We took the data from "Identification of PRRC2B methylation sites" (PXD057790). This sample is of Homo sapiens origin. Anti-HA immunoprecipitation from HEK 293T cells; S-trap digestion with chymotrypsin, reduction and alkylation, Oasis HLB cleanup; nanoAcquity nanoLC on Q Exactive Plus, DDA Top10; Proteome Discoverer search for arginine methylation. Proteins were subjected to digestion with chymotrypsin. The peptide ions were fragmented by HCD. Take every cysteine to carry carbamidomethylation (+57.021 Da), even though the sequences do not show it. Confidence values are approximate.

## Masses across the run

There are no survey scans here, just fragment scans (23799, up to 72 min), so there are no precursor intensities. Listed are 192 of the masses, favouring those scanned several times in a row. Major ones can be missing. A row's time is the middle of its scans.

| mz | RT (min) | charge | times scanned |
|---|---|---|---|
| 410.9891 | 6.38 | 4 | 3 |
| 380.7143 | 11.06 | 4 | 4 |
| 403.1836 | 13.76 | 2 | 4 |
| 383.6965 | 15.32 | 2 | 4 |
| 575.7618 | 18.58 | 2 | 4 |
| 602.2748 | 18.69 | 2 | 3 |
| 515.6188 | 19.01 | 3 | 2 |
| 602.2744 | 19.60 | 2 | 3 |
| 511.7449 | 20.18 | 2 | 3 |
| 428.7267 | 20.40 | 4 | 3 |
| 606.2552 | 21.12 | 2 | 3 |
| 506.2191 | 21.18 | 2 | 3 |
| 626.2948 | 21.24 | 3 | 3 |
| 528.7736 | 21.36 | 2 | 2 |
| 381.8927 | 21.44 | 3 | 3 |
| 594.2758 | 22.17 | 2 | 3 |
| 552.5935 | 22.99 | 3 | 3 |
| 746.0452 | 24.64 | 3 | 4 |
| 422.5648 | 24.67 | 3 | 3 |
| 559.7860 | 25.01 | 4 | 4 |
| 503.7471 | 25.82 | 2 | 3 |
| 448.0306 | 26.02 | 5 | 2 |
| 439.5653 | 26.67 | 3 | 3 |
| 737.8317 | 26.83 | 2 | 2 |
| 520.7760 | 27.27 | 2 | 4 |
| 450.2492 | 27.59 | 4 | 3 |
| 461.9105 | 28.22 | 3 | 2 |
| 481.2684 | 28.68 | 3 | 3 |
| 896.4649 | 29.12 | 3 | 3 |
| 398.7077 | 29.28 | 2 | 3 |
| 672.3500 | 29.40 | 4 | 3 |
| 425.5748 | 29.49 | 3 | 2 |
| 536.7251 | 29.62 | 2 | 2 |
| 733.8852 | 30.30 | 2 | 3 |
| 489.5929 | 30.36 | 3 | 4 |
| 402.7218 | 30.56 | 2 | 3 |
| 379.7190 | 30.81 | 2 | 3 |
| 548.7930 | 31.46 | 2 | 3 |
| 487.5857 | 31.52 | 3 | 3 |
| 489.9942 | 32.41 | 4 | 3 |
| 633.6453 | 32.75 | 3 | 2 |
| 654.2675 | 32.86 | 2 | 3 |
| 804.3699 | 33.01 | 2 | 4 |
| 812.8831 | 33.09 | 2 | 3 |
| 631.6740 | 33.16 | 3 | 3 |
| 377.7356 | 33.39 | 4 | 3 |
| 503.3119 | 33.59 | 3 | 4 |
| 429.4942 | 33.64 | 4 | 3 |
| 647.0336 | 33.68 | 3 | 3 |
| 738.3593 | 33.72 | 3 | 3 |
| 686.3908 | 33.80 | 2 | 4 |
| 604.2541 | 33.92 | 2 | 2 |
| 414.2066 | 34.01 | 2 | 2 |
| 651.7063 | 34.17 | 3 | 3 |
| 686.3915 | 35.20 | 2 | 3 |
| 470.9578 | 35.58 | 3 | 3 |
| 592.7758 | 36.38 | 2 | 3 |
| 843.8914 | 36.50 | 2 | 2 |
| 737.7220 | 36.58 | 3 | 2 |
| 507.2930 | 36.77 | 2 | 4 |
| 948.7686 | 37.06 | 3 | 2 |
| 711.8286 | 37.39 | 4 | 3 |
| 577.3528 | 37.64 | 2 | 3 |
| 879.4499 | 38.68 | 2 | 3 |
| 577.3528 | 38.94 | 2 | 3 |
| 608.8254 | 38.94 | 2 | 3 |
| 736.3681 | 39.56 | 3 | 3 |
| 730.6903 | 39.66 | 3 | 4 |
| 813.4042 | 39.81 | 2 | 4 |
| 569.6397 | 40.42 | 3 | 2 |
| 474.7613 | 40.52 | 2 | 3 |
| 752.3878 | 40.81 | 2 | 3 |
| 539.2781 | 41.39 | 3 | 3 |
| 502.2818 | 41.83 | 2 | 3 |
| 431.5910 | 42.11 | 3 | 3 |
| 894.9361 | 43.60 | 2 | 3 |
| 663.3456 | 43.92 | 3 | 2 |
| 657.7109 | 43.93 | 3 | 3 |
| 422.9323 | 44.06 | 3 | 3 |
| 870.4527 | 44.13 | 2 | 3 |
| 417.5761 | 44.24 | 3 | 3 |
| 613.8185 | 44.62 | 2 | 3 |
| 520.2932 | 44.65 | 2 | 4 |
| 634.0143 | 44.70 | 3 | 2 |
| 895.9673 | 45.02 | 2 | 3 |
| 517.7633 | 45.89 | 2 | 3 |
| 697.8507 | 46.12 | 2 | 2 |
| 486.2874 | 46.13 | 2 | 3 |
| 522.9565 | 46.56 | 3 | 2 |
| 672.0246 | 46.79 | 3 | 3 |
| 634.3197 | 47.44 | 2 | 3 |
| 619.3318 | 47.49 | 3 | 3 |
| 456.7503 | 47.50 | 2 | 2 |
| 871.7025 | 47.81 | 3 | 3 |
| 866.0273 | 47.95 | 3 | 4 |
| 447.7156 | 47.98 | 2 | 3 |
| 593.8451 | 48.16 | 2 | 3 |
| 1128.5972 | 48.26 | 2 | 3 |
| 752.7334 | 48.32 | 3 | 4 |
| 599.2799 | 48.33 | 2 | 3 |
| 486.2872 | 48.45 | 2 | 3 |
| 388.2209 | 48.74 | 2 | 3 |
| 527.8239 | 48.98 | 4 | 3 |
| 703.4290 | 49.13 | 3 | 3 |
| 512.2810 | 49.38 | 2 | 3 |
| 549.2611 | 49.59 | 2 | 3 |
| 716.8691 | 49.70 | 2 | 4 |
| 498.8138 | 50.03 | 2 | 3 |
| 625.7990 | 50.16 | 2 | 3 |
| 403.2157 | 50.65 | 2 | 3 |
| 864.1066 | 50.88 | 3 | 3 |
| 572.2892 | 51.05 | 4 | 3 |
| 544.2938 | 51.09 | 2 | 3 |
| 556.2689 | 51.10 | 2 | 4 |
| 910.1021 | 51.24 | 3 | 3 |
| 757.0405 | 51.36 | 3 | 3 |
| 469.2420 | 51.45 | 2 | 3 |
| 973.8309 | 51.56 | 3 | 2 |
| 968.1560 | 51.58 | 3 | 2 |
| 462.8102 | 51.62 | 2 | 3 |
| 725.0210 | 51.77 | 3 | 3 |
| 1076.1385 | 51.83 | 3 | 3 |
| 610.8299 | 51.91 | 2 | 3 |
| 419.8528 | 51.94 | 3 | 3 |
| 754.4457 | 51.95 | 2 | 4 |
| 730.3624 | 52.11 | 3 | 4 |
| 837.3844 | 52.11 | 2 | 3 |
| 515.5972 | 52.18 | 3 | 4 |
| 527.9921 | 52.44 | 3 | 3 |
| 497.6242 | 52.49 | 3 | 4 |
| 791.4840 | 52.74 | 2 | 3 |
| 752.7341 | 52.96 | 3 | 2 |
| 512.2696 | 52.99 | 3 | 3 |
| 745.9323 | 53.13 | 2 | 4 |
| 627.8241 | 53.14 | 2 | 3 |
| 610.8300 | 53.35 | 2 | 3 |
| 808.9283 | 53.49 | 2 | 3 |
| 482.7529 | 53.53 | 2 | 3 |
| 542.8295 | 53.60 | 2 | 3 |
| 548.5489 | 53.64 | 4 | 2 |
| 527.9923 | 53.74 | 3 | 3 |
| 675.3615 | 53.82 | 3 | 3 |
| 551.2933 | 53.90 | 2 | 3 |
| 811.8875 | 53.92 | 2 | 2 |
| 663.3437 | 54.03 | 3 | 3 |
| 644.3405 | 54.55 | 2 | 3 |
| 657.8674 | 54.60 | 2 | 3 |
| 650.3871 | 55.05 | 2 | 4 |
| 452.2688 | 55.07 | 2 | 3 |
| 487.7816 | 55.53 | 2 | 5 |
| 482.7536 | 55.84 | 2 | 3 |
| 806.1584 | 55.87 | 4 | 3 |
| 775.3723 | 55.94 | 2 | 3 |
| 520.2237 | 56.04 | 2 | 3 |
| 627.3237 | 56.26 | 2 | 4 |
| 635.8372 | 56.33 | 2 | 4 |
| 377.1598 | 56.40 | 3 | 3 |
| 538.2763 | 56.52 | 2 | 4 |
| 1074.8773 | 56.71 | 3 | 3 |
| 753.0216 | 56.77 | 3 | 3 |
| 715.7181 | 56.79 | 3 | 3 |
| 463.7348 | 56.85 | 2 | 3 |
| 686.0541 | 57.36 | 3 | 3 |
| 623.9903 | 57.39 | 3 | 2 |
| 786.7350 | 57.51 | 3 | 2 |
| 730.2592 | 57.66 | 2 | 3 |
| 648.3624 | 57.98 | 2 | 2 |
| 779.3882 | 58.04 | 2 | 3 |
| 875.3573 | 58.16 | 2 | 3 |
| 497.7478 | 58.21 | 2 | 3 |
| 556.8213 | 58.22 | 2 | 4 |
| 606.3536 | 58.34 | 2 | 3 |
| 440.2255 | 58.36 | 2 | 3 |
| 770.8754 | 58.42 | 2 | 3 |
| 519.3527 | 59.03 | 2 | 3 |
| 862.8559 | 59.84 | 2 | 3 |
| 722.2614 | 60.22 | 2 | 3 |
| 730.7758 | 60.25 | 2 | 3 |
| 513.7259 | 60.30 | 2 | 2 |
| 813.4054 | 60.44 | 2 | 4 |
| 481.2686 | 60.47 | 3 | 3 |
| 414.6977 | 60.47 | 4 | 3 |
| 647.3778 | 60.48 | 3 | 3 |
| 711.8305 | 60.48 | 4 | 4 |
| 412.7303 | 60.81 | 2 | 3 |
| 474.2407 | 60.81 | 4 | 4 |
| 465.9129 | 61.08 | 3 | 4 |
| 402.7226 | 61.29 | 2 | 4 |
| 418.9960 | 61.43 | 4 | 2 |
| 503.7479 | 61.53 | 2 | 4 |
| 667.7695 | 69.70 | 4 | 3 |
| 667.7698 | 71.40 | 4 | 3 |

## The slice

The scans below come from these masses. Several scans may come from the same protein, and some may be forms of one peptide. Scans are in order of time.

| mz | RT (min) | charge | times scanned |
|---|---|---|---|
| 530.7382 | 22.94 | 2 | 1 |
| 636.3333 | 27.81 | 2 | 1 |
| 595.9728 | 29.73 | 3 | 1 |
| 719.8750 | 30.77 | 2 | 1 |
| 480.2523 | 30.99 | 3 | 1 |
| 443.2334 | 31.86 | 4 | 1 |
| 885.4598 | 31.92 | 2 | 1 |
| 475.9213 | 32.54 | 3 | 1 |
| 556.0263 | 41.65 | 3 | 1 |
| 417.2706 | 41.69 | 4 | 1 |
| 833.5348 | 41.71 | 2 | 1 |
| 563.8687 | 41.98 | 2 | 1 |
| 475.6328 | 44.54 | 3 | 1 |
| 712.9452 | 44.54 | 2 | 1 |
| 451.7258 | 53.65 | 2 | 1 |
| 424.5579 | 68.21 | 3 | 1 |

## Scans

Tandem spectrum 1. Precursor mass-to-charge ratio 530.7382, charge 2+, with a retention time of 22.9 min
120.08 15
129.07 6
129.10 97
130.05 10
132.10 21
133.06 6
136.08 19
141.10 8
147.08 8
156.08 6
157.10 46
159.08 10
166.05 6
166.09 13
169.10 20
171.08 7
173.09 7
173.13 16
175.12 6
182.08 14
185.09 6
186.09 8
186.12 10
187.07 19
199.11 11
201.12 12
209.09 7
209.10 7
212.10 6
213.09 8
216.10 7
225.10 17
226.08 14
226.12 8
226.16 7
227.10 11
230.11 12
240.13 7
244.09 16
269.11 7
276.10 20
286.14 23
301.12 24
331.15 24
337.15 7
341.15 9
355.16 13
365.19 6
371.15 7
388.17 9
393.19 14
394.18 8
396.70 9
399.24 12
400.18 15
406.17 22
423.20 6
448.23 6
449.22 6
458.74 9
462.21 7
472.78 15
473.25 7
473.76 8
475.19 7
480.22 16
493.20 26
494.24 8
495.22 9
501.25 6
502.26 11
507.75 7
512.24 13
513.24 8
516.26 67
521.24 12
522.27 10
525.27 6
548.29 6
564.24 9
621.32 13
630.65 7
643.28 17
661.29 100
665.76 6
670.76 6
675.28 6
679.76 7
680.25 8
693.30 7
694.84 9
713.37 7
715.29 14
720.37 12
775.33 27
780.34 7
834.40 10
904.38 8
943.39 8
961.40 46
Fragment annotation: [(182.08, "y1+ +Y"), (269.11, "y2+ +S"), (406.17, "y3+ +H"), (493.20, "y4+ +S"), (564.24, "y5+ +A"), (661.29, "y6+ +P"), (331.15, "y6++"), (775.33, "y7+ +N"), (388.17, "y7++"), (904.38, "y8+ +E"), (961.40, "y9+ +G"), (157.10, "b2+ +VG"), (286.14, "b3+ +E"), (400.18, "b4+ +N"), (475.19, "y4-H2O+"), (643.28, "y6-H2O+"), (943.39, "y9-H2O+"), (129.10, "a2+"), (301.12, "int(GEN)"), (341.15, "int(ENP)"), (393.19, "int(PASH)"), (480.22, "int(PASHS)"), (136.08, "imm Y")]
Sequence: VGENPASHSY
Confidence: 0.99
Source protein: Bifunctional methylenetetrahydrofolate dehydrogenase/cyclohydrolase, mitochondrial (MTHFD2, P13995)

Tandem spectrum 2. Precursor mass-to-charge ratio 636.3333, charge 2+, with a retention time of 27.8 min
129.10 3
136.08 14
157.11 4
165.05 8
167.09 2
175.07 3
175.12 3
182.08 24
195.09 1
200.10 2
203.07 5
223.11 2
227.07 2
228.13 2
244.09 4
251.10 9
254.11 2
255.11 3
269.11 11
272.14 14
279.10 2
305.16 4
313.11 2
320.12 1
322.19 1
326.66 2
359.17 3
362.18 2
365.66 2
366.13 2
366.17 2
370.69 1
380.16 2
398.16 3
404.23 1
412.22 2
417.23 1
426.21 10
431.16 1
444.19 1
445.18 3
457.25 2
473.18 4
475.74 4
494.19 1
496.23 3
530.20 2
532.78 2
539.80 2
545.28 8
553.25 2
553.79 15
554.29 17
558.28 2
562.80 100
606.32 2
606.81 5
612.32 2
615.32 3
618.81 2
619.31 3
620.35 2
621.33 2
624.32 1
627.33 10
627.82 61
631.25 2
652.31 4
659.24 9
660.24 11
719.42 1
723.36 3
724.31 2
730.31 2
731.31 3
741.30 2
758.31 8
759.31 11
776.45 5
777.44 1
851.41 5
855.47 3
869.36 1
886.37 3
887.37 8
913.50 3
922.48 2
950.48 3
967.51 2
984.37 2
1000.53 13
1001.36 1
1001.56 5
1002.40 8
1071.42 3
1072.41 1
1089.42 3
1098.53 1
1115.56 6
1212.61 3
Fragment annotation: [(322.19, "y2+ +RF"), (620.35, "y5+ +AQV"), (719.42, "y6+ +V"), (776.45, "y7+ +G"), (913.50, "y8+ +H"), (457.25, "y8++"), (1000.53, "y9+ +S"), (1115.56, "y10+ +D"), (558.28, "y10++"), (272.14, "b2+ +RD"), (359.17, "b3+ +S"), (496.23, "b4+ +H"), (553.25, "b5+ +G"), (652.31, "b6+ +V"), (326.66, "b6++"), (723.36, "b7+ +A"), (362.18, "b7++"), (851.41, "b8+ +Q"), (426.21, "b8++"), (950.48, "b9+ +V"), (475.74, "b9++"), (553.79, "b10++ +R"), (305.16, "y2-NH3+"), (404.23, "y3-NH3+"), (1098.53, "y10-NH3+"), (255.11, "b2-NH3+"), (545.28, "b10-NH3++"), (624.32, "a6+"), (922.48, "a9+"), (627.33, "prec-H2O++"), (627.82, "prec-NH3++"), (228.13, "int(GVA)")]
Sequence: RDSHGVAQVRF
Confidence: 0.99
Source protein: Small ribosomal subunit protein uS15 (RPS13, P62277)
Probable co-eluting peptide: DYGHGEVQDSY, charge 2, m/z 635.25; its peaks: y1+ 182.08, y2+ 269.11, b2+ 279.10, b4+ 473.18, b5+ 530.20, b6+ 659.24, b7+ 758.31, b8+ 886.37

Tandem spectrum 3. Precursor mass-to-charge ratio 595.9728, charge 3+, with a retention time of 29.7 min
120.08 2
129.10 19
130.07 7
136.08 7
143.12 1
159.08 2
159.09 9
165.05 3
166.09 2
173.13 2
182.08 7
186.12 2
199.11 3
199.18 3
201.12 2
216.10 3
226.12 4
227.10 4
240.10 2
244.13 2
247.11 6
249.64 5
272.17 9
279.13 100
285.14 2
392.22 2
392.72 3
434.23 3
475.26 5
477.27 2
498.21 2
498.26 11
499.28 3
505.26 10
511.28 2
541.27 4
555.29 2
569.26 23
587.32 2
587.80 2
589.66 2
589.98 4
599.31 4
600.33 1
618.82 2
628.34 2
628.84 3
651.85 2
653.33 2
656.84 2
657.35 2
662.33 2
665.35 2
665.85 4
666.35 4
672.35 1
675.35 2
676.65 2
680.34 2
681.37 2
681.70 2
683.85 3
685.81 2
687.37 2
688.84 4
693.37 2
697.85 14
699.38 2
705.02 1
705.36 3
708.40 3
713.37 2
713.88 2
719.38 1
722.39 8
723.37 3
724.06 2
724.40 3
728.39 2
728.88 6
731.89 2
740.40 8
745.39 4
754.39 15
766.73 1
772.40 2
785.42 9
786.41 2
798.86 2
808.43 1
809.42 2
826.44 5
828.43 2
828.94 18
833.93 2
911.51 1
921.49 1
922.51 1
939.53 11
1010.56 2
Fragment annotation: [(182.08, "y1+ +Y"), (279.13, "y2+ +P"), (392.22, "y3+ +L"), (713.37, "y14++"), (569.26, "b5+"), (285.14, "b5++"), (511.28, "b10++"), (618.82, "b12++ +SQ"), (662.33, "b13++ +S"), (697.85, "b14++ +A"), (754.39, "b15++ +L"), (600.33, "y12-H2O++"), (434.23, "b4-CH4SO+"), (505.26, "b5-CH4SO+"), (653.33, "b13-H2O++"), (688.84, "b14-H2O++"), (745.39, "b15-H2O++"), (541.27, "a5+"), (226.12, "int(APG)"), (136.08, "imm Y")]
Sequence: GRM(ox)HAPGKGLSQSALPY
Confidence: 0.98
Source protein: Small ribosomal subunit protein uS15 (RPS13, P62277)

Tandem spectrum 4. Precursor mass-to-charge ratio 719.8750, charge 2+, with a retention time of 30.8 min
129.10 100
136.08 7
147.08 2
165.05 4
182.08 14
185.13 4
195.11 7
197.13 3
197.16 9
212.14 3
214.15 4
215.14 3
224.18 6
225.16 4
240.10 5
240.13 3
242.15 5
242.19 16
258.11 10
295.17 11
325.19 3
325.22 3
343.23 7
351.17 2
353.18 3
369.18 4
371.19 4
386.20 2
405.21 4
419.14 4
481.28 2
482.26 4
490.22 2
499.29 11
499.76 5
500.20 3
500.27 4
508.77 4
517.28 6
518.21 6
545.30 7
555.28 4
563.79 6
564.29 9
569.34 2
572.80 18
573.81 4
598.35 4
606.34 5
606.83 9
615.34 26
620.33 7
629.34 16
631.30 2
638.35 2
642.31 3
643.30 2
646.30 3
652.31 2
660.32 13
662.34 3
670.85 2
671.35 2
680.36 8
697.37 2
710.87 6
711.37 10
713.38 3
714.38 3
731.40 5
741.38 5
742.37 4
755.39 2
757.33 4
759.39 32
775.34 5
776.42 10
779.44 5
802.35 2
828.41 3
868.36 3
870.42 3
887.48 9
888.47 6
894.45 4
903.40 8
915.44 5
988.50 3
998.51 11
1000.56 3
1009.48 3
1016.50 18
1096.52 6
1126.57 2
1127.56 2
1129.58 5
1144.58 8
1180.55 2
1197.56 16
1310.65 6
Fragment annotation: [(182.08, "y1+ +Y"), (295.17, "y2+ +I"), (680.36, "y5+ +KEQ"), (779.44, "y6+ +V"), (894.45, "y7+ +D"), (1009.48, "y8+ +D"), (1096.52, "y9+ +S"), (1197.56, "y10+ +T"), (1310.65, "y11+ +L"), (242.19, "b2+ +KL"), (343.23, "b3+ +T"), (545.30, "b5+ +SD"), (660.32, "b6+ +D"), (759.39, "b7+ +V"), (887.48, "b8+ +K"), (508.77, "b9++ +E"), (1144.58, "b10+ +Q"), (572.80, "b10++"), (629.34, "b11++ +I"), (405.21, "y3-H2O+"), (224.18, "b2-H2O+"), (225.16, "b2-NH3+"), (325.22, "b3-H2O+"), (642.31, "b6-H2O+"), (741.38, "b7-H2O+"), (742.37, "b7-NH3+"), (371.19, "b7-H2O++"), (998.51, "b9-H2O+"), (499.76, "b9-H2O++"), (1126.57, "b10-H2O+"), (1127.56, "b10-NH3+"), (563.79, "b10-H2O++"), (564.29, "b10-NH3++"), (620.33, "b11-H2O++"), (731.40, "a7+"), (710.87, "prec-H2O++"), (711.37, "prec-NH3++"), (197.13, "int(LT-H2O)"), (214.15, "int(QI-CO)"), (215.14, "int(LT)"), (240.10, "int(EQ-H2O)"), (242.15, "int(QI)"), (258.11, "int(EQ)"), (386.20, "int(KEQ)"), (419.14, "int(TSDD)"), (499.29, "int(KEQI)"), (136.08, "imm Y")]
Sequence: KLTSDDVKEQIY
Confidence: 0.99
Source protein: Small ribosomal subunit protein uS15 (RPS13, P62277)

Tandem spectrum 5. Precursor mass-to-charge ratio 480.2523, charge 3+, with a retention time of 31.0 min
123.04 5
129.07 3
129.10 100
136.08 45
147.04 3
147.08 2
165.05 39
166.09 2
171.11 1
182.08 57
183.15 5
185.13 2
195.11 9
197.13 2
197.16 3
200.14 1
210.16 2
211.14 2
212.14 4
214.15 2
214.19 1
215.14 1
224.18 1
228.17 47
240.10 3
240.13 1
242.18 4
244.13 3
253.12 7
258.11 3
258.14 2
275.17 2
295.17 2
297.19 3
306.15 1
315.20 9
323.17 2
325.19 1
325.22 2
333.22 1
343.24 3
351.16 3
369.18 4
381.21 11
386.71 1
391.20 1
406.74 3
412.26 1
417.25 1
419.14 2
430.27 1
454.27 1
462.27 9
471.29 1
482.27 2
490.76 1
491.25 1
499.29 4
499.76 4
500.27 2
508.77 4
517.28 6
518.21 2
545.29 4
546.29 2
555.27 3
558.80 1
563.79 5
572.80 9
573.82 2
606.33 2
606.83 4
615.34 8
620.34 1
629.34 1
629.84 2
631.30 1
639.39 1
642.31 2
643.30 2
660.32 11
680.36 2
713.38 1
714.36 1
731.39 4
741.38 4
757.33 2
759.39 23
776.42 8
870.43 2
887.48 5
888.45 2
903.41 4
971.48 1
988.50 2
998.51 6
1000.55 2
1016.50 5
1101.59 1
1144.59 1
Same neutral mass as scan 4, in a different charge state and at about the same time. Recurring here: scan 4's b8+, b9++, b10+, b10++, b11++, y1+, y2+ and y5+.
Fragment annotation: [(182.08, "y1+ +Y"), (295.17, "y2+ +I"), (680.36, "y5+ +KEQ"), (242.18, "b2+ +KL"), (343.24, "b3+ +T"), (430.27, "b4+ +S"), (545.29, "b5+ +D"), (660.32, "b6+ +D"), (759.39, "b7+ +V"), (887.48, "b8+ +K"), (508.77, "b9++ +E"), (1144.59, "b10+ +Q"), (572.80, "b10++"), (629.34, "b11++ +I"), (381.21, "y6-H2O++"), (224.18, "b2-H2O+"), (325.22, "b3-H2O+"), (412.26, "b4-H2O+"), (642.31, "b6-H2O+"), (741.38, "b7-H2O+"), (998.51, "b9-H2O+"), (499.76, "b9-H2O++"), (563.79, "b10-H2O++"), (620.34, "b11-H2O++"), (214.19, "a2+"), (731.39, "a7+"), (419.14, "int(TSDD)"), (499.29, "int(KEQI)"), (136.08, "imm Y"), (629.84, "b11++ M+1")]
Sequence: KLTSDDVKEQIY
Confidence: 0.99
Source protein: Small ribosomal subunit protein uS15 (RPS13, P62277)

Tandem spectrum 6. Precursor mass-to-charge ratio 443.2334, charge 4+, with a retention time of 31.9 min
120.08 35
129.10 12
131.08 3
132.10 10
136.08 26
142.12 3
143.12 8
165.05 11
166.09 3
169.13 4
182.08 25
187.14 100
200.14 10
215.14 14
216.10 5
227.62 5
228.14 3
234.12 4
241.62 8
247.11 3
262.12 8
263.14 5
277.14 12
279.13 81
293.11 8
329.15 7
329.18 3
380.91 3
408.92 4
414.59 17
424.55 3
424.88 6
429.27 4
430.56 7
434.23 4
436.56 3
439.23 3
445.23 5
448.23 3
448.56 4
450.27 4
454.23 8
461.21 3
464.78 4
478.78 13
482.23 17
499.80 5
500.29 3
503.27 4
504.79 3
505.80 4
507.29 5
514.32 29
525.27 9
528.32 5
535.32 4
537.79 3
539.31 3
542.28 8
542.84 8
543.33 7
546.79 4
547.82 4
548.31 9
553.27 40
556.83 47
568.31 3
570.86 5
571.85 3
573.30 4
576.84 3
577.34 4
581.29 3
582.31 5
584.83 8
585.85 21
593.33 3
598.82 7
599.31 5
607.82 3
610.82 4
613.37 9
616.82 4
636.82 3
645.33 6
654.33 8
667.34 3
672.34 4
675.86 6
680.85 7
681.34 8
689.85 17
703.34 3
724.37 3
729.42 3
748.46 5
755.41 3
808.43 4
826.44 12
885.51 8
Compared with scan 3, the neutral mass is about 15.99 Da lighter. Recurring here: that scan's y1+ and y2+. Shifted by that mass, divided by the ion's charge: scan 3's b5+ to 553.27, b5++ to 277.14, b10++ to 503.27, b12++ to 610.82, b13++ to 654.33.
Fragment annotation: [(182.08, "y1+ +Y"), (279.13, "y2+ +P"), (482.23, "b4+"), (241.62, "b4++"), (553.27, "b5+ +A"), (277.14, "b5++"), (503.27, "b10++"), (546.79, "b11++ +S"), (610.82, "b12++ +Q"), (654.33, "b13++ +S"), (436.56, "b13+++"), (689.85, "b14++ +A"), (537.79, "b11-H2O++"), (645.33, "b13-H2O++"), (680.85, "b14-H2O++"), (681.34, "b14-NH3++"), (454.23, "a4+"), (329.18, "int(LSQ)"), (136.08, "imm Y")]
Sequence: GRMHAPGKGLSQSALPY
Confidence: 0.99
Source protein: Small ribosomal subunit protein uS15 (RPS13, P62277)

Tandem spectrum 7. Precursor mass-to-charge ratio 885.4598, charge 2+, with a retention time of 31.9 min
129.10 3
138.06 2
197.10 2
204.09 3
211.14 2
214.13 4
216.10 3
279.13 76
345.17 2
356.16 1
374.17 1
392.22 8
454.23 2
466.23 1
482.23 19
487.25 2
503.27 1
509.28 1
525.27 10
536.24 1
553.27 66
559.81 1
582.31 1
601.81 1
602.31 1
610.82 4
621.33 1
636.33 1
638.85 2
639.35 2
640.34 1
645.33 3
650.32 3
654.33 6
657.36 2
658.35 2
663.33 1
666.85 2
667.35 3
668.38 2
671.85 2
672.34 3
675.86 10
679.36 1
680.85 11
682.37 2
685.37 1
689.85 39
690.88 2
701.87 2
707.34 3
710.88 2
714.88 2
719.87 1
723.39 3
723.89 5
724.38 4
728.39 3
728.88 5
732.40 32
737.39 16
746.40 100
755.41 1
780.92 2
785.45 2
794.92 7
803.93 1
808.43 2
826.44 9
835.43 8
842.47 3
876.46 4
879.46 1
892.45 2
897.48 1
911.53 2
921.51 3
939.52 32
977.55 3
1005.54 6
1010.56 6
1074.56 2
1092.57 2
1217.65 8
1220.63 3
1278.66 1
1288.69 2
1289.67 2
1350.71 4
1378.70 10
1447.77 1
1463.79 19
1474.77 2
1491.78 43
The same neutral mass as scan 6, in a different charge state and at about the same time. The peaks in common include that scan's b4+, b5+, b10++, b12++, b13++, b14++ and y2+.
Fragment annotation: [(279.13, "y2+ +PY"), (392.22, "y3+ +L"), (1217.65, "y12+"), (1288.69, "y13+ +A"), (214.13, "b2+ +GR"), (345.17, "b3+ +M"), (482.23, "b4+ +H"), (553.27, "b5+ +A"), (650.32, "b6+ +P"), (707.34, "b7+ +G"), (835.43, "b8+ +K"), (892.45, "b9+ +G"), (1005.54, "b10+ +L"), (503.27, "b10++"), (1092.57, "b11+ +S"), (1220.63, "b12+ +Q"), (610.82, "b12++"), (654.33, "b13++ +S"), (1378.70, "b14+ +A"), (689.85, "b14++"), (1491.78, "b15+ +L"), (746.40, "b15++"), (794.92, "b16++ +P"), (636.33, "y13-NH3++"), (197.10, "b2-NH3+"), (536.24, "b5-NH3+"), (1074.56, "b11-H2O+"), (601.81, "b12-H2O++"), (602.31, "b12-NH3++"), (645.33, "b13-H2O++"), (680.85, "b14-H2O++"), (1474.77, "b15-NH3+"), (737.39, "b15-H2O++"), (454.23, "a4+"), (525.27, "a5+"), (977.55, "a10+"), (1350.71, "a14+"), (1463.79, "a15+"), (876.46, "prec-H2O++"), (211.14, "int(LP)"), (216.10, "int(SQ)"), (374.17, "int(SQSA)")]
Sequence: GRMHAPGKGLSQSALPY
Confidence: 0.99
Source protein: Small ribosomal subunit protein uS15 (RPS13, P62277)

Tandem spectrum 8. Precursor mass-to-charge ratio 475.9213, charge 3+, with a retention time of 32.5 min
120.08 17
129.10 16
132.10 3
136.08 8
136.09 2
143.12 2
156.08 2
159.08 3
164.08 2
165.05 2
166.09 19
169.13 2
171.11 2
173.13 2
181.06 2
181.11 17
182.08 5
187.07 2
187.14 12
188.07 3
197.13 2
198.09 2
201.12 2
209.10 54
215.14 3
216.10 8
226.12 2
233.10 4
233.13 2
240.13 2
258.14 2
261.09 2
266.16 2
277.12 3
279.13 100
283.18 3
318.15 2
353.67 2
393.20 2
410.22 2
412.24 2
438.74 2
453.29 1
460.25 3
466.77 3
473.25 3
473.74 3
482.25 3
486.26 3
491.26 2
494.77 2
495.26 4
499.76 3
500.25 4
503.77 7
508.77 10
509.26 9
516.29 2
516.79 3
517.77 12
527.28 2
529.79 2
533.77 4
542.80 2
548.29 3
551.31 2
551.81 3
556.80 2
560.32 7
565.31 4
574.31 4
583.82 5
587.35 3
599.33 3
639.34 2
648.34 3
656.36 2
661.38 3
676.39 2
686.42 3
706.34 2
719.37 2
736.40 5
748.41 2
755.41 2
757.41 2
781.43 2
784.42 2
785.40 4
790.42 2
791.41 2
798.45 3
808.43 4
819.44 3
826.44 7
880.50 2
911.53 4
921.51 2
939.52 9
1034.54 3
Against scan 6, the neutral mass is about 344.16 Da lighter. Recurring here: scan 6's y1+ and y2+. Moved by the same mass, divided by the ion's charge: scan 6's b5+ to 209.10 (b2+ here), b12++ to 438.74 (b9++ here), b13++ to 482.25 (b10++ here), b14++ to 517.77 (b11++ here).
Fragment annotation: [(182.08, "y1+ +Y"), (279.13, "y2+ +P"), (209.10, "b2+ +HA"), (548.29, "b6+"), (661.38, "b7+ +L"), (748.41, "b8+ +S"), (438.74, "b9++ +Q"), (482.25, "b10++ +S"), (1034.54, "b11+ +A"), (517.77, "b11++"), (574.31, "b12++ +L"), (551.81, "y11-H2O++"), (473.25, "b10-H2O++"), (473.74, "b10-NH3++"), (508.77, "b11-H2O++"), (509.26, "b11-NH3++"), (565.31, "b12-H2O++"), (181.11, "a2+"), (143.12, "int(GL-CO)"), (159.08, "int(SA)"), (171.11, "int(GL)"), (173.13, "int(LS-CO)"), (198.09, "int(SQ-H2O)"), (201.12, "int(LS)"), (216.10, "int(SQ)"), (226.12, "int(APG)"), (240.13, "int(GLS-H2O)"), (258.14, "int(GLS)"), (283.18, "int(PGK)"), (453.29, "int(PGKGL)"), (136.08, "imm Y")]
Sequence: HAPGKGLSQSALPY
Confidence: 0.99
Source protein: Small ribosomal subunit protein uS15 (RPS13, P62277)

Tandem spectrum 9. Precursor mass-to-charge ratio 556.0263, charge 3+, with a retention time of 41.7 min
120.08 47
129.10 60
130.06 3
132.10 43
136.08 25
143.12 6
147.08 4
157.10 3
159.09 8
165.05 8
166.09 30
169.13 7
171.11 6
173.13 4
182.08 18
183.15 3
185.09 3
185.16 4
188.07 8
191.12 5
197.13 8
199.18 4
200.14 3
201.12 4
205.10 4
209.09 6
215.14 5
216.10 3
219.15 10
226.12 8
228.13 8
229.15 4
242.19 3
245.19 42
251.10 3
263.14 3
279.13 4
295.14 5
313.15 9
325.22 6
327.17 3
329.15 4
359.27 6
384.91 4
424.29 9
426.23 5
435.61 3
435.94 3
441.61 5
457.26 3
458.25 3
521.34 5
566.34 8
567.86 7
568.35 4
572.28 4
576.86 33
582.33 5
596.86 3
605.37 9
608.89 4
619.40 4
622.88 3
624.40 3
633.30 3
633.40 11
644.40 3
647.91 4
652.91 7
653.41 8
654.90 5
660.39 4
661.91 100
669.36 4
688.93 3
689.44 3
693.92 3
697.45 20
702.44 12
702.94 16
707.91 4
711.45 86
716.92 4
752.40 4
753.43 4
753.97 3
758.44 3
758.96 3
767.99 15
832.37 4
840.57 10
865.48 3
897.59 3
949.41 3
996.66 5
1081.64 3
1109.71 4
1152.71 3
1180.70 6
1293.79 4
Fragment annotation: [(132.10, "y1+ +L"), (245.19, "y2+ +I"), (242.19, "b2+ +KL"), (840.57, "b8+"), (1152.71, "b11+ +PSQ"), (576.86, "b11++"), (633.40, "b12++ +I"), (661.91, "b13++ +G"), (711.45, "b14++ +V"), (767.99, "b15++ +I"), (424.29, "b4-NH3+"), (567.86, "b11-H2O++"), (568.35, "b11-NH3++"), (624.40, "b12-H2O++"), (652.91, "b13-H2O++"), (702.44, "b14-H2O++"), (702.94, "b14-NH3++"), (129.10, "int(GV-CO)"), (143.12, "int(GL-CO)"), (157.10, "int(GV)"), (171.11, "int(GL)"), (185.09, "int(PS)"), (197.13, "int(LT-H2O)"), (200.14, "int(AK)"), (215.14, "int(LT)"), (216.10, "int(SQ)"), (426.23, "int(PSQI)"), (582.33, "int(PSQIGV)")]
Sequence: KLAKKGLTPSQIGVIL
Confidence: 0.90
Source protein: Small ribosomal subunit protein uS15 (RPS13, P62277)

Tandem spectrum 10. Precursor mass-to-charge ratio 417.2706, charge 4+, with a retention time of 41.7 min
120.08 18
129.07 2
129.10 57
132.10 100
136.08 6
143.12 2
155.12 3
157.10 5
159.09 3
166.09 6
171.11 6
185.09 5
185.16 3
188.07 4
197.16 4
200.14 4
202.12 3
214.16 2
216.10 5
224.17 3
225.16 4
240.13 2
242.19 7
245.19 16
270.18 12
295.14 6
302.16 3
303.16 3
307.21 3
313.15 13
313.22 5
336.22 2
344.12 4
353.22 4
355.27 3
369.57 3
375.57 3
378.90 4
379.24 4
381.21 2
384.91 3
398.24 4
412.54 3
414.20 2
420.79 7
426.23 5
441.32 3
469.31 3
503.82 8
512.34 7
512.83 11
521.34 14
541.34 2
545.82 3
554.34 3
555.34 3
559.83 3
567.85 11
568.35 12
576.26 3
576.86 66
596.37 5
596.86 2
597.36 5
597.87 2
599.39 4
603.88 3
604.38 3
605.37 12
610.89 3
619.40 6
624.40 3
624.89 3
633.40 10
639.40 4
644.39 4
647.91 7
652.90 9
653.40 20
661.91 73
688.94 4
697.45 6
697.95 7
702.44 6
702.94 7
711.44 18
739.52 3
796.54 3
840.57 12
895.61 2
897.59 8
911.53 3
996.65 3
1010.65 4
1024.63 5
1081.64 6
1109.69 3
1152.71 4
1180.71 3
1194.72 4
Same neutral mass as scan 9, in a different charge state and at about the same time. The peaks in common include that scan's b8+, b11+, b11++, b12++, b13++, b14++, y1+ and y2+.
Fragment annotation: [(132.10, "y1+ +L"), (245.19, "y2+ +I"), (242.19, "b2+ +KL"), (313.22, "b3+ +A"), (441.32, "b4+ +K"), (739.52, "b7+ +KGL"), (840.57, "b8+ +T"), (420.79, "b8++"), (469.31, "b9++ +P"), (512.83, "b10++ +S"), (1152.71, "b11+ +Q"), (576.86, "b11++"), (384.91, "b11+++"), (633.40, "b12++ +I"), (661.91, "b13++ +G"), (711.44, "b14++ +V"), (224.17, "b2-H2O+"), (225.16, "b2-NH3+"), (503.82, "b10-H2O++"), (567.85, "b11-H2O++"), (568.35, "b11-NH3++"), (624.40, "b12-H2O++"), (624.89, "b12-NH3++"), (652.90, "b13-H2O++"), (653.40, "b13-NH3++"), (702.44, "b14-H2O++"), (702.94, "b14-NH3++"), (129.10, "int(GV-CO)"), (143.12, "int(GL-CO)"), (157.10, "int(GV)"), (171.11, "int(GL)"), (185.09, "int(PS)"), (200.14, "int(AK)"), (216.10, "int(SQ)"), (270.18, "int(IGV)"), (295.14, "int(PSQ-H2O)"), (313.15, "int(PSQ)"), (398.24, "int(QIGV)"), (414.20, "int(TPSQ)"), (426.23, "int(PSQI)")]
Sequence: KLAKKGLTPSQIGVIL
Confidence: 0.99
Source protein: Small ribosomal subunit protein uS15 (RPS13, P62277)

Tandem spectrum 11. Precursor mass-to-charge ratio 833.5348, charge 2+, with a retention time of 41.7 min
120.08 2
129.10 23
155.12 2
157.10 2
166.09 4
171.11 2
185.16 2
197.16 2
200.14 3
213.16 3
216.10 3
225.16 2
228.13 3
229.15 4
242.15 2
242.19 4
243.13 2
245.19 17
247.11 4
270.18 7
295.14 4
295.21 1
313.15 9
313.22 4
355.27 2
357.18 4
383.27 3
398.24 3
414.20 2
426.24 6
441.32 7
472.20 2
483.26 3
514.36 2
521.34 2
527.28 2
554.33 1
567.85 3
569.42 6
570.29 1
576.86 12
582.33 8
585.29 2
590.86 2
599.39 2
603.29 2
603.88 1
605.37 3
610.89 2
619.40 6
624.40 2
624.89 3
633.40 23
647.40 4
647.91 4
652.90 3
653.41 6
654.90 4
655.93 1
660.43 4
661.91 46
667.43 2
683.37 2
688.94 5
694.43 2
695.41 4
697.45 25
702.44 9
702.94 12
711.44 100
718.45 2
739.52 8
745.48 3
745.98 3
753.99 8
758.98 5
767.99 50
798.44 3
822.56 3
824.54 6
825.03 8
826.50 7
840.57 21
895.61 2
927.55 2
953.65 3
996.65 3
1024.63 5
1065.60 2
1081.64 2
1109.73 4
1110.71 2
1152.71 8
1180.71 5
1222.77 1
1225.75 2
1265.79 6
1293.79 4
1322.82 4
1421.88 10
The same neutral mass as scan 10, at another charge and at about the same time. Shared peaks include that scan's b7+, b8+, b11+, b11++, b12++, b13++, b14++ and y2+.
Fragment annotation: [(245.19, "y2+ +IL"), (514.36, "y5+ +IGV"), (826.50, "y8+ +PSQ"), (927.55, "y9+ +T"), (1225.75, "y12+ +KGL"), (242.19, "b2+ +KL"), (313.22, "b3+ +A"), (441.32, "b4+ +K"), (569.42, "b5+ +K"), (739.52, "b7+ +GL"), (840.57, "b8+ +T"), (1152.71, "b11+ +PSQ"), (576.86, "b11++"), (1265.79, "b12+ +I"), (633.40, "b12++"), (1322.82, "b13+ +G"), (661.91, "b13++"), (1421.88, "b14+ +V"), (711.44, "b14++"), (767.99, "b15++ +I"), (383.27, "y4-H2O+"), (225.16, "b2-NH3+"), (295.21, "b3-H2O+"), (822.56, "b8-H2O+"), (567.85, "b11-H2O++"), (624.40, "b12-H2O++"), (624.89, "b12-NH3++"), (652.90, "b13-H2O++"), (702.44, "b14-H2O++"), (702.94, "b14-NH3++"), (758.98, "b15-H2O++"), (824.54, "prec-H2O++"), (129.10, "int(GV-CO)"), (157.10, "int(GV)"), (171.11, "int(GL)"), (185.16, "int(VI-CO)"), (200.14, "int(AK)"), (213.16, "int(VI)"), (216.10, "int(SQ)"), (242.15, "int(QI)"), (270.18, "int(IGV)"), (295.14, "int(PSQ-H2O)"), (313.15, "int(PSQ)"), (398.24, "int(QIGV)"), (414.20, "int(TPSQ)"), (426.24, "int(PSQI)"), (483.26, "int(PSQIG)"), (582.33, "int(PSQIGV)")]
Sequence: KLAKKGLTPSQIGVIL
Confidence: 0.99
Source protein: Small ribosomal subunit protein uS15 (RPS13, P62277)

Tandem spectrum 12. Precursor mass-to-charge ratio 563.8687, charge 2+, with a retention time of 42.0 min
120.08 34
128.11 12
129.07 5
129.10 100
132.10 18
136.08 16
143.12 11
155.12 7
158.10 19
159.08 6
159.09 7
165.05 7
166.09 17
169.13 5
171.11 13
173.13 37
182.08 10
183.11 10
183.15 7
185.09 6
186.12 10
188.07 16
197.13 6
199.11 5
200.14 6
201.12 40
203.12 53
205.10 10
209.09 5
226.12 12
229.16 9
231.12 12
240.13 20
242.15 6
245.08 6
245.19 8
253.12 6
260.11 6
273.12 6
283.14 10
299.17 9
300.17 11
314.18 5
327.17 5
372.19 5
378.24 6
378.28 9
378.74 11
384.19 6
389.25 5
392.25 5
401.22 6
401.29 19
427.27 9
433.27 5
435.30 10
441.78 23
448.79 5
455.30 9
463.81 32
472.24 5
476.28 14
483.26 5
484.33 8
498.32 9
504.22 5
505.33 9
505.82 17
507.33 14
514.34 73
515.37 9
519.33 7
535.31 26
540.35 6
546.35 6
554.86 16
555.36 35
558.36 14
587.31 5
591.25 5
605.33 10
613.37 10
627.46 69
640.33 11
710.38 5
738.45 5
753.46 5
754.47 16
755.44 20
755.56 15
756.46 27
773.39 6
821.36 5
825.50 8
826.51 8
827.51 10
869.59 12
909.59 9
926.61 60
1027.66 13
Fragment annotation: [(132.10, "y1+ +L"), (245.19, "y2+ +I"), (401.29, "y3+ +R"), (627.46, "y5+ +IL"), (378.28, "y6++ +K"), (869.59, "y7+ +N"), (435.30, "y7++"), (926.61, "y8+ +G"), (463.81, "y8++"), (1027.66, "y9+ +T"), (514.34, "y9++"), (201.12, "b2+ +VT"), (372.19, "b4+ +GN"), (613.37, "b6+ +KI"), (441.78, "b8++ +LR"), (498.32, "b9++ +I"), (909.59, "y8-NH3+"), (455.30, "y8-NH3++"), (505.33, "y9-H2O++"), (505.82, "y9-NH3++"), (183.11, "b2-H2O+"), (240.13, "b3-H2O+"), (483.26, "b5-NH3+"), (433.27, "b8-NH3++"), (173.13, "a2+"), (554.86, "prec-H2O++"), (555.36, "prec-NH3++"), (159.08, "int(TG)"), (273.12, "int(TGN)"), (401.22, "int(TGNK)")]
Sequence: VTGNKILRIL
Confidence: 0.99
Source protein: Small ribosomal subunit protein uS15 (RPS13, P62277)

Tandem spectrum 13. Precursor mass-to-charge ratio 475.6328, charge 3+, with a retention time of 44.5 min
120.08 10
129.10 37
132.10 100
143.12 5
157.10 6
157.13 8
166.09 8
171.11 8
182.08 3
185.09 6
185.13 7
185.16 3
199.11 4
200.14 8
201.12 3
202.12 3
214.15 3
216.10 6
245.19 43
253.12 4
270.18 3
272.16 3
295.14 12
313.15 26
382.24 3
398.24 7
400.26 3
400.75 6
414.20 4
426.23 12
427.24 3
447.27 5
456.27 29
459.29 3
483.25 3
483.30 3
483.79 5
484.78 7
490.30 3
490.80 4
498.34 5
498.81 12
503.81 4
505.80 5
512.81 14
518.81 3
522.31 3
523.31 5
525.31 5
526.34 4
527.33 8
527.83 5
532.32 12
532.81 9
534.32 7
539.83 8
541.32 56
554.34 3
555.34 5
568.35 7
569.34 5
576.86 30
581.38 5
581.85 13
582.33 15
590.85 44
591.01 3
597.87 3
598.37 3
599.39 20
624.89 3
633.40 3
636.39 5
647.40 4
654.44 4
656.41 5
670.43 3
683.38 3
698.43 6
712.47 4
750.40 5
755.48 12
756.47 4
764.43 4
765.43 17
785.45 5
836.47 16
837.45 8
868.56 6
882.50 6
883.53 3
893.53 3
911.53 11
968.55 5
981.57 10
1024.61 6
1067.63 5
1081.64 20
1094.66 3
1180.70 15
Compared with scan 10, this peptide measures about 241.18 Da lighter. The peaks in common include scan 10's y1+ and y2+. Moved by the same mass, divided by the ion's charge: that scan's b4+ to 200.14 (b2+ here), b7+ to 498.34 (b5+ here), b8+ to 599.39 (b6+ here), b11+ to 911.53 (b9+ here), b11++ to 456.27 (b9++ here).
Fragment annotation: [(132.10, "y1+ +L"), (245.19, "y2+ +I"), (200.14, "b2+ +AK"), (498.34, "b5+ +KGL"), (599.39, "b6+ +T"), (911.53, "b9+ +PSQ"), (456.27, "b9++"), (1024.61, "b10+ +I"), (512.81, "b10++"), (1081.64, "b11+ +G"), (541.32, "b11++"), (1180.70, "b12+ +V"), (590.85, "b12++"), (647.40, "b13++ +I"), (581.38, "b6-H2O+"), (893.53, "b9-H2O+"), (447.27, "b9-H2O++"), (503.81, "b10-H2O++"), (532.32, "b11-H2O++"), (532.81, "b11-NH3++"), (581.85, "b12-H2O++"), (129.10, "int(GV-CO)"), (143.12, "int(GL-CO)"), (157.10, "int(GV)"), (171.11, "int(GL)"), (185.09, "int(PS)"), (199.11, "int(TP)"), (216.10, "int(SQ)"), (270.18, "int(IGV)"), (272.16, "int(GLT)"), (295.14, "int(PSQ-H2O)"), (313.15, "int(PSQ)"), (398.24, "int(QIGV)"), (400.26, "int(KGLT)"), (414.20, "int(TPSQ)"), (426.23, "int(PSQI)")]
Sequence: AKKGLTPSQIGVIL
Confidence: 0.99
Source protein: Small ribosomal subunit protein uS15 (RPS13, P62277)

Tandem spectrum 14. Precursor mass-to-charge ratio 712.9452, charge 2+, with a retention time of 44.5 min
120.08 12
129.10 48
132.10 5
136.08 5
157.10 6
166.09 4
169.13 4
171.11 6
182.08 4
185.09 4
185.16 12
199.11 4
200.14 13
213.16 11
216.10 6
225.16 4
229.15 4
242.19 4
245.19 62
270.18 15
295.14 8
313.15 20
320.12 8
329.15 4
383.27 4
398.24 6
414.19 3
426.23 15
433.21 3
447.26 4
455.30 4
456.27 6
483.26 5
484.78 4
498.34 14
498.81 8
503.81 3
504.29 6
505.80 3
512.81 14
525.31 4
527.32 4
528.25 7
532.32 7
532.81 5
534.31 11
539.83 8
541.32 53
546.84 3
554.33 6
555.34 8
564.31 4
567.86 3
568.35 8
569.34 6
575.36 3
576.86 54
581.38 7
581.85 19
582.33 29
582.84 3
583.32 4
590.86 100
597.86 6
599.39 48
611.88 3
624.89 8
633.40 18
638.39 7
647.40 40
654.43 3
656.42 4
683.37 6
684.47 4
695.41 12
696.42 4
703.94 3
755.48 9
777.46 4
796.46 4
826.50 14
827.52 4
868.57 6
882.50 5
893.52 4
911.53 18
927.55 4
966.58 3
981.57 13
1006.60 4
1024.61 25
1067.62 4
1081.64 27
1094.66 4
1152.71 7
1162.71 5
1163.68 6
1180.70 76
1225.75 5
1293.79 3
The same neutral mass as scan 13, in a different charge state and at about the same time. Recurring here: that scan's b10++, b11+, b11++, b12+, b12++, b13++, y1+ and y2+.
Fragment annotation: [(132.10, "y1+ +L"), (245.19, "y2+ +I"), (826.50, "y8+"), (927.55, "y9+ +T"), (1225.75, "y12+ +KGL"), (200.14, "b2+ +AK"), (498.34, "b5+ +KGL"), (599.39, "b6+ +T"), (911.53, "b9+ +PSQ"), (456.27, "b9++"), (1024.61, "b10+ +I"), (512.81, "b10++"), (1081.64, "b11+ +G"), (541.32, "b11++"), (1180.70, "b12+ +V"), (590.86, "b12++"), (1293.79, "b13+ +I"), (647.40, "b13++"), (383.27, "y4-H2O+"), (581.38, "b6-H2O+"), (893.52, "b9-H2O+"), (447.26, "b9-H2O++"), (1006.60, "b10-H2O+"), (503.81, "b10-H2O++"), (532.81, "b11-NH3++"), (1163.68, "b12-NH3+"), (581.85, "b12-H2O++"), (638.39, "b13-H2O++"), (1152.71, "a12+"), (703.94, "prec-H2O++"), (129.10, "int(GV-CO)"), (157.10, "int(GV)"), (171.11, "int(GL)"), (185.09, "int(PS)"), (185.16, "int(VI-CO)"), (199.11, "int(TP)"), (213.16, "int(VI)"), (216.10, "int(SQ)"), (270.18, "int(IGV)"), (295.14, "int(PSQ-H2O)"), (313.15, "int(PSQ)"), (398.24, "int(QIGV)"), (426.23, "int(PSQI)"), (483.26, "int(PSQIG)"), (582.33, "int(PSQIGV)")]
Sequence: AKKGLTPSQIGVIL
Confidence: 0.99
Source protein: Small ribosomal subunit protein uS15 (RPS13, P62277)

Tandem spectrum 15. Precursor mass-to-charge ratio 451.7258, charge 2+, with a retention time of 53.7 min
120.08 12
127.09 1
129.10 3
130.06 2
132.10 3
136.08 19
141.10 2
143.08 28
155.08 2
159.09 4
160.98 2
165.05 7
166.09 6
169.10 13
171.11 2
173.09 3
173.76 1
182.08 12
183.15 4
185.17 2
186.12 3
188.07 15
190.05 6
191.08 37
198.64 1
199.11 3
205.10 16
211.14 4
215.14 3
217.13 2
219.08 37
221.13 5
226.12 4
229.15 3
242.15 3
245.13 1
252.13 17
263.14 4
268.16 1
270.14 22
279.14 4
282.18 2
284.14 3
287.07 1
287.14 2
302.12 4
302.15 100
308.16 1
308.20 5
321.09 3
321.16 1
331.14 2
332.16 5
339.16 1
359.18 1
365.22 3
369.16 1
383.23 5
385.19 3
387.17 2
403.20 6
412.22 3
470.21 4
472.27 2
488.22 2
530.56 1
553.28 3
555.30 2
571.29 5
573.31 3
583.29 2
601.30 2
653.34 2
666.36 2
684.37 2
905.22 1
Fragment annotation: [(205.10, "y1+ +W"), (302.15, "y2+ +P"), (403.20, "y3+ +T"), (571.29, "y5+ +PA"), (684.37, "y6+ +L"), (219.08, "b2+ +SM"), (332.16, "b3+ +L"), (601.30, "b6+ +PAT"), (284.14, "y2-H2O+"), (385.19, "y3-H2O+"), (553.28, "y5-H2O+"), (666.36, "y6-H2O+"), (583.29, "b6-H2O+"), (191.08, "a2+"), (573.31, "a6+"), (141.10, "int(PA-CO)"), (155.08, "int(AT-H2O)"), (169.10, "int(PA)"), (171.11, "int(TP-CO)"), (173.09, "int(AT)"), (183.15, "int(LP-CO)"), (199.11, "int(TP)"), (211.14, "int(LP)"), (217.13, "int(ML-CO)"), (245.13, "int(ML)"), (252.13, "int(PAT-H2O)"), (270.14, "int(PAT)"), (282.18, "int(LPA)"), (383.23, "int(LPAT)"), (159.09, "imm W")]
Sequence: SMLPATPW
Confidence: 0.99
Source protein: Bifunctional methylenetetrahydrofolate dehydrogenase/cyclohydrolase, mitochondrial (MTHFD2, P13995)

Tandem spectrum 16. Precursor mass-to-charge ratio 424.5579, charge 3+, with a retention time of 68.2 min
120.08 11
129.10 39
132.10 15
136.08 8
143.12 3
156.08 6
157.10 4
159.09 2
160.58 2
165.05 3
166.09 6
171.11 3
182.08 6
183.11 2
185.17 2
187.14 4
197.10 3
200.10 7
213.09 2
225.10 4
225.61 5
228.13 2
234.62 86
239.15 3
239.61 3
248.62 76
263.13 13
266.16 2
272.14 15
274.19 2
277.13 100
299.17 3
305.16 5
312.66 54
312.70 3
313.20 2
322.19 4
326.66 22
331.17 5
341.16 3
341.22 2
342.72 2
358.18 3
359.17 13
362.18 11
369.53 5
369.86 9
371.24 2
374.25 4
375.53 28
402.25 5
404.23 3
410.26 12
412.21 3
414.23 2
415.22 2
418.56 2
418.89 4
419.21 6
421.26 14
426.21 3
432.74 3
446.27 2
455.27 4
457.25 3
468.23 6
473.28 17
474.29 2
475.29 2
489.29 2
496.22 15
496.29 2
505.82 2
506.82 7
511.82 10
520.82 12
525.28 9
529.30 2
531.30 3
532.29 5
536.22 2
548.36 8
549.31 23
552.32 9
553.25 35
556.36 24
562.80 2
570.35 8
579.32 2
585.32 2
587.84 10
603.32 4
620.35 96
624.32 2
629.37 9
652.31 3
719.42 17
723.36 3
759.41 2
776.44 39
The same neutral mass as scan 2, in a different charge state, but 40 min later. Recurring here: scan 2's b7+, b7++, b8++, y2+, y5+, y6+, y7+ and y8++.
Fragment annotation: [(166.09, "y1+ +F"), (322.19, "y2+ +R"), (421.26, "y3+ +V"), (549.31, "y4+ +Q"), (620.35, "y5+ +A"), (719.42, "y6+ +V"), (776.44, "y7+ +G"), (457.25, "y8++ +H"), (272.14, "b2+ +RD"), (359.17, "b3+ +S"), (496.22, "b4+ +H"), (248.62, "b4++"), (553.25, "b5+ +G"), (277.13, "b5++"), (652.31, "b6+ +V"), (326.66, "b6++"), (723.36, "b7+ +A"), (362.18, "b7++"), (426.21, "b8++ +Q"), (305.16, "y2-NH3+"), (404.23, "y3-NH3+"), (531.30, "y4-H2O+"), (532.29, "y4-NH3+"), (603.32, "y5-NH3+"), (759.41, "y7-NH3+"), (341.16, "b3-H2O+"), (239.61, "b4-H2O++"), (536.22, "b5-NH3+"), (331.17, "a3+"), (468.23, "a4+"), (624.32, "a6+"), (418.56, "prec-H2O+++"), (129.10, "int(GV-CO)"), (143.12, "int(VA-CO)"), (157.10, "int(GV)"), (171.11, "int(VA)"), (197.10, "int(SH-CO)"), (200.10, "int(AQ)"), (225.10, "int(SH)"), (228.13, "int(QV)"), (299.17, "int(VAQ)"), (455.27, "int(AQVR)"), (120.08, "imm F")]
Sequence: RDSHGVAQVRF
Confidence: 0.99
Source protein: Small ribosomal subunit protein uS15 (RPS13, P62277)

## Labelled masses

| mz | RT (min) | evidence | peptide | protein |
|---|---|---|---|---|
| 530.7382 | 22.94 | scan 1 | VGENPASHSY | MTHFD2 |
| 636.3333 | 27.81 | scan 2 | RDSHGVAQVRF | RPS13 |
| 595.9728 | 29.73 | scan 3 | GRM(ox)HAPGKGLSQSALPY | RPS13 |
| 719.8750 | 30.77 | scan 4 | KLTSDDVKEQIY | RPS13 |
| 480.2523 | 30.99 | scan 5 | KLTSDDVKEQIY | RPS13 |
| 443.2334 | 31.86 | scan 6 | GRMHAPGKGLSQSALPY | RPS13 |
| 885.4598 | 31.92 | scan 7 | GRMHAPGKGLSQSALPY | RPS13 |
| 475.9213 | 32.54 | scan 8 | HAPGKGLSQSALPY | RPS13 |
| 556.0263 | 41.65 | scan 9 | KLAKKGLTPSQIGVIL | RPS13 |
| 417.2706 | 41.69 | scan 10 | KLAKKGLTPSQIGVIL | RPS13 |
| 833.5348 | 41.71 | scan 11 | KLAKKGLTPSQIGVIL | RPS13 |
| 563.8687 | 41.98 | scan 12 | VTGNKILRIL | RPS13 |
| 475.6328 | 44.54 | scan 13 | AKKGLTPSQIGVIL | RPS13 |
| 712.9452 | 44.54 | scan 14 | AKKGLTPSQIGVIL | RPS13 |
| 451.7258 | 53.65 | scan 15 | SMLPATPW | MTHFD2 |
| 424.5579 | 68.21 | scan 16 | RDSHGVAQVRF | RPS13 |

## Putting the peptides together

- Scans 1 and 15: 2 peptides of Bifunctional methylenetetrahydrofolate dehydrogenase/cyclohydrolase, mitochondrial (MTHFD2, P13995). These scans cover residues 75-84 and 171-178 of its 350 residues.
- Scans 2, 3, 4, 5, 6, 7, 8, 9, 10, 11, 12, 13, 14 and 16: 7 peptides of Small ribosomal subunit protein uS15 (RPS13, P62277). These scans cover residues 2-18 and 27-75 of its 151 residues.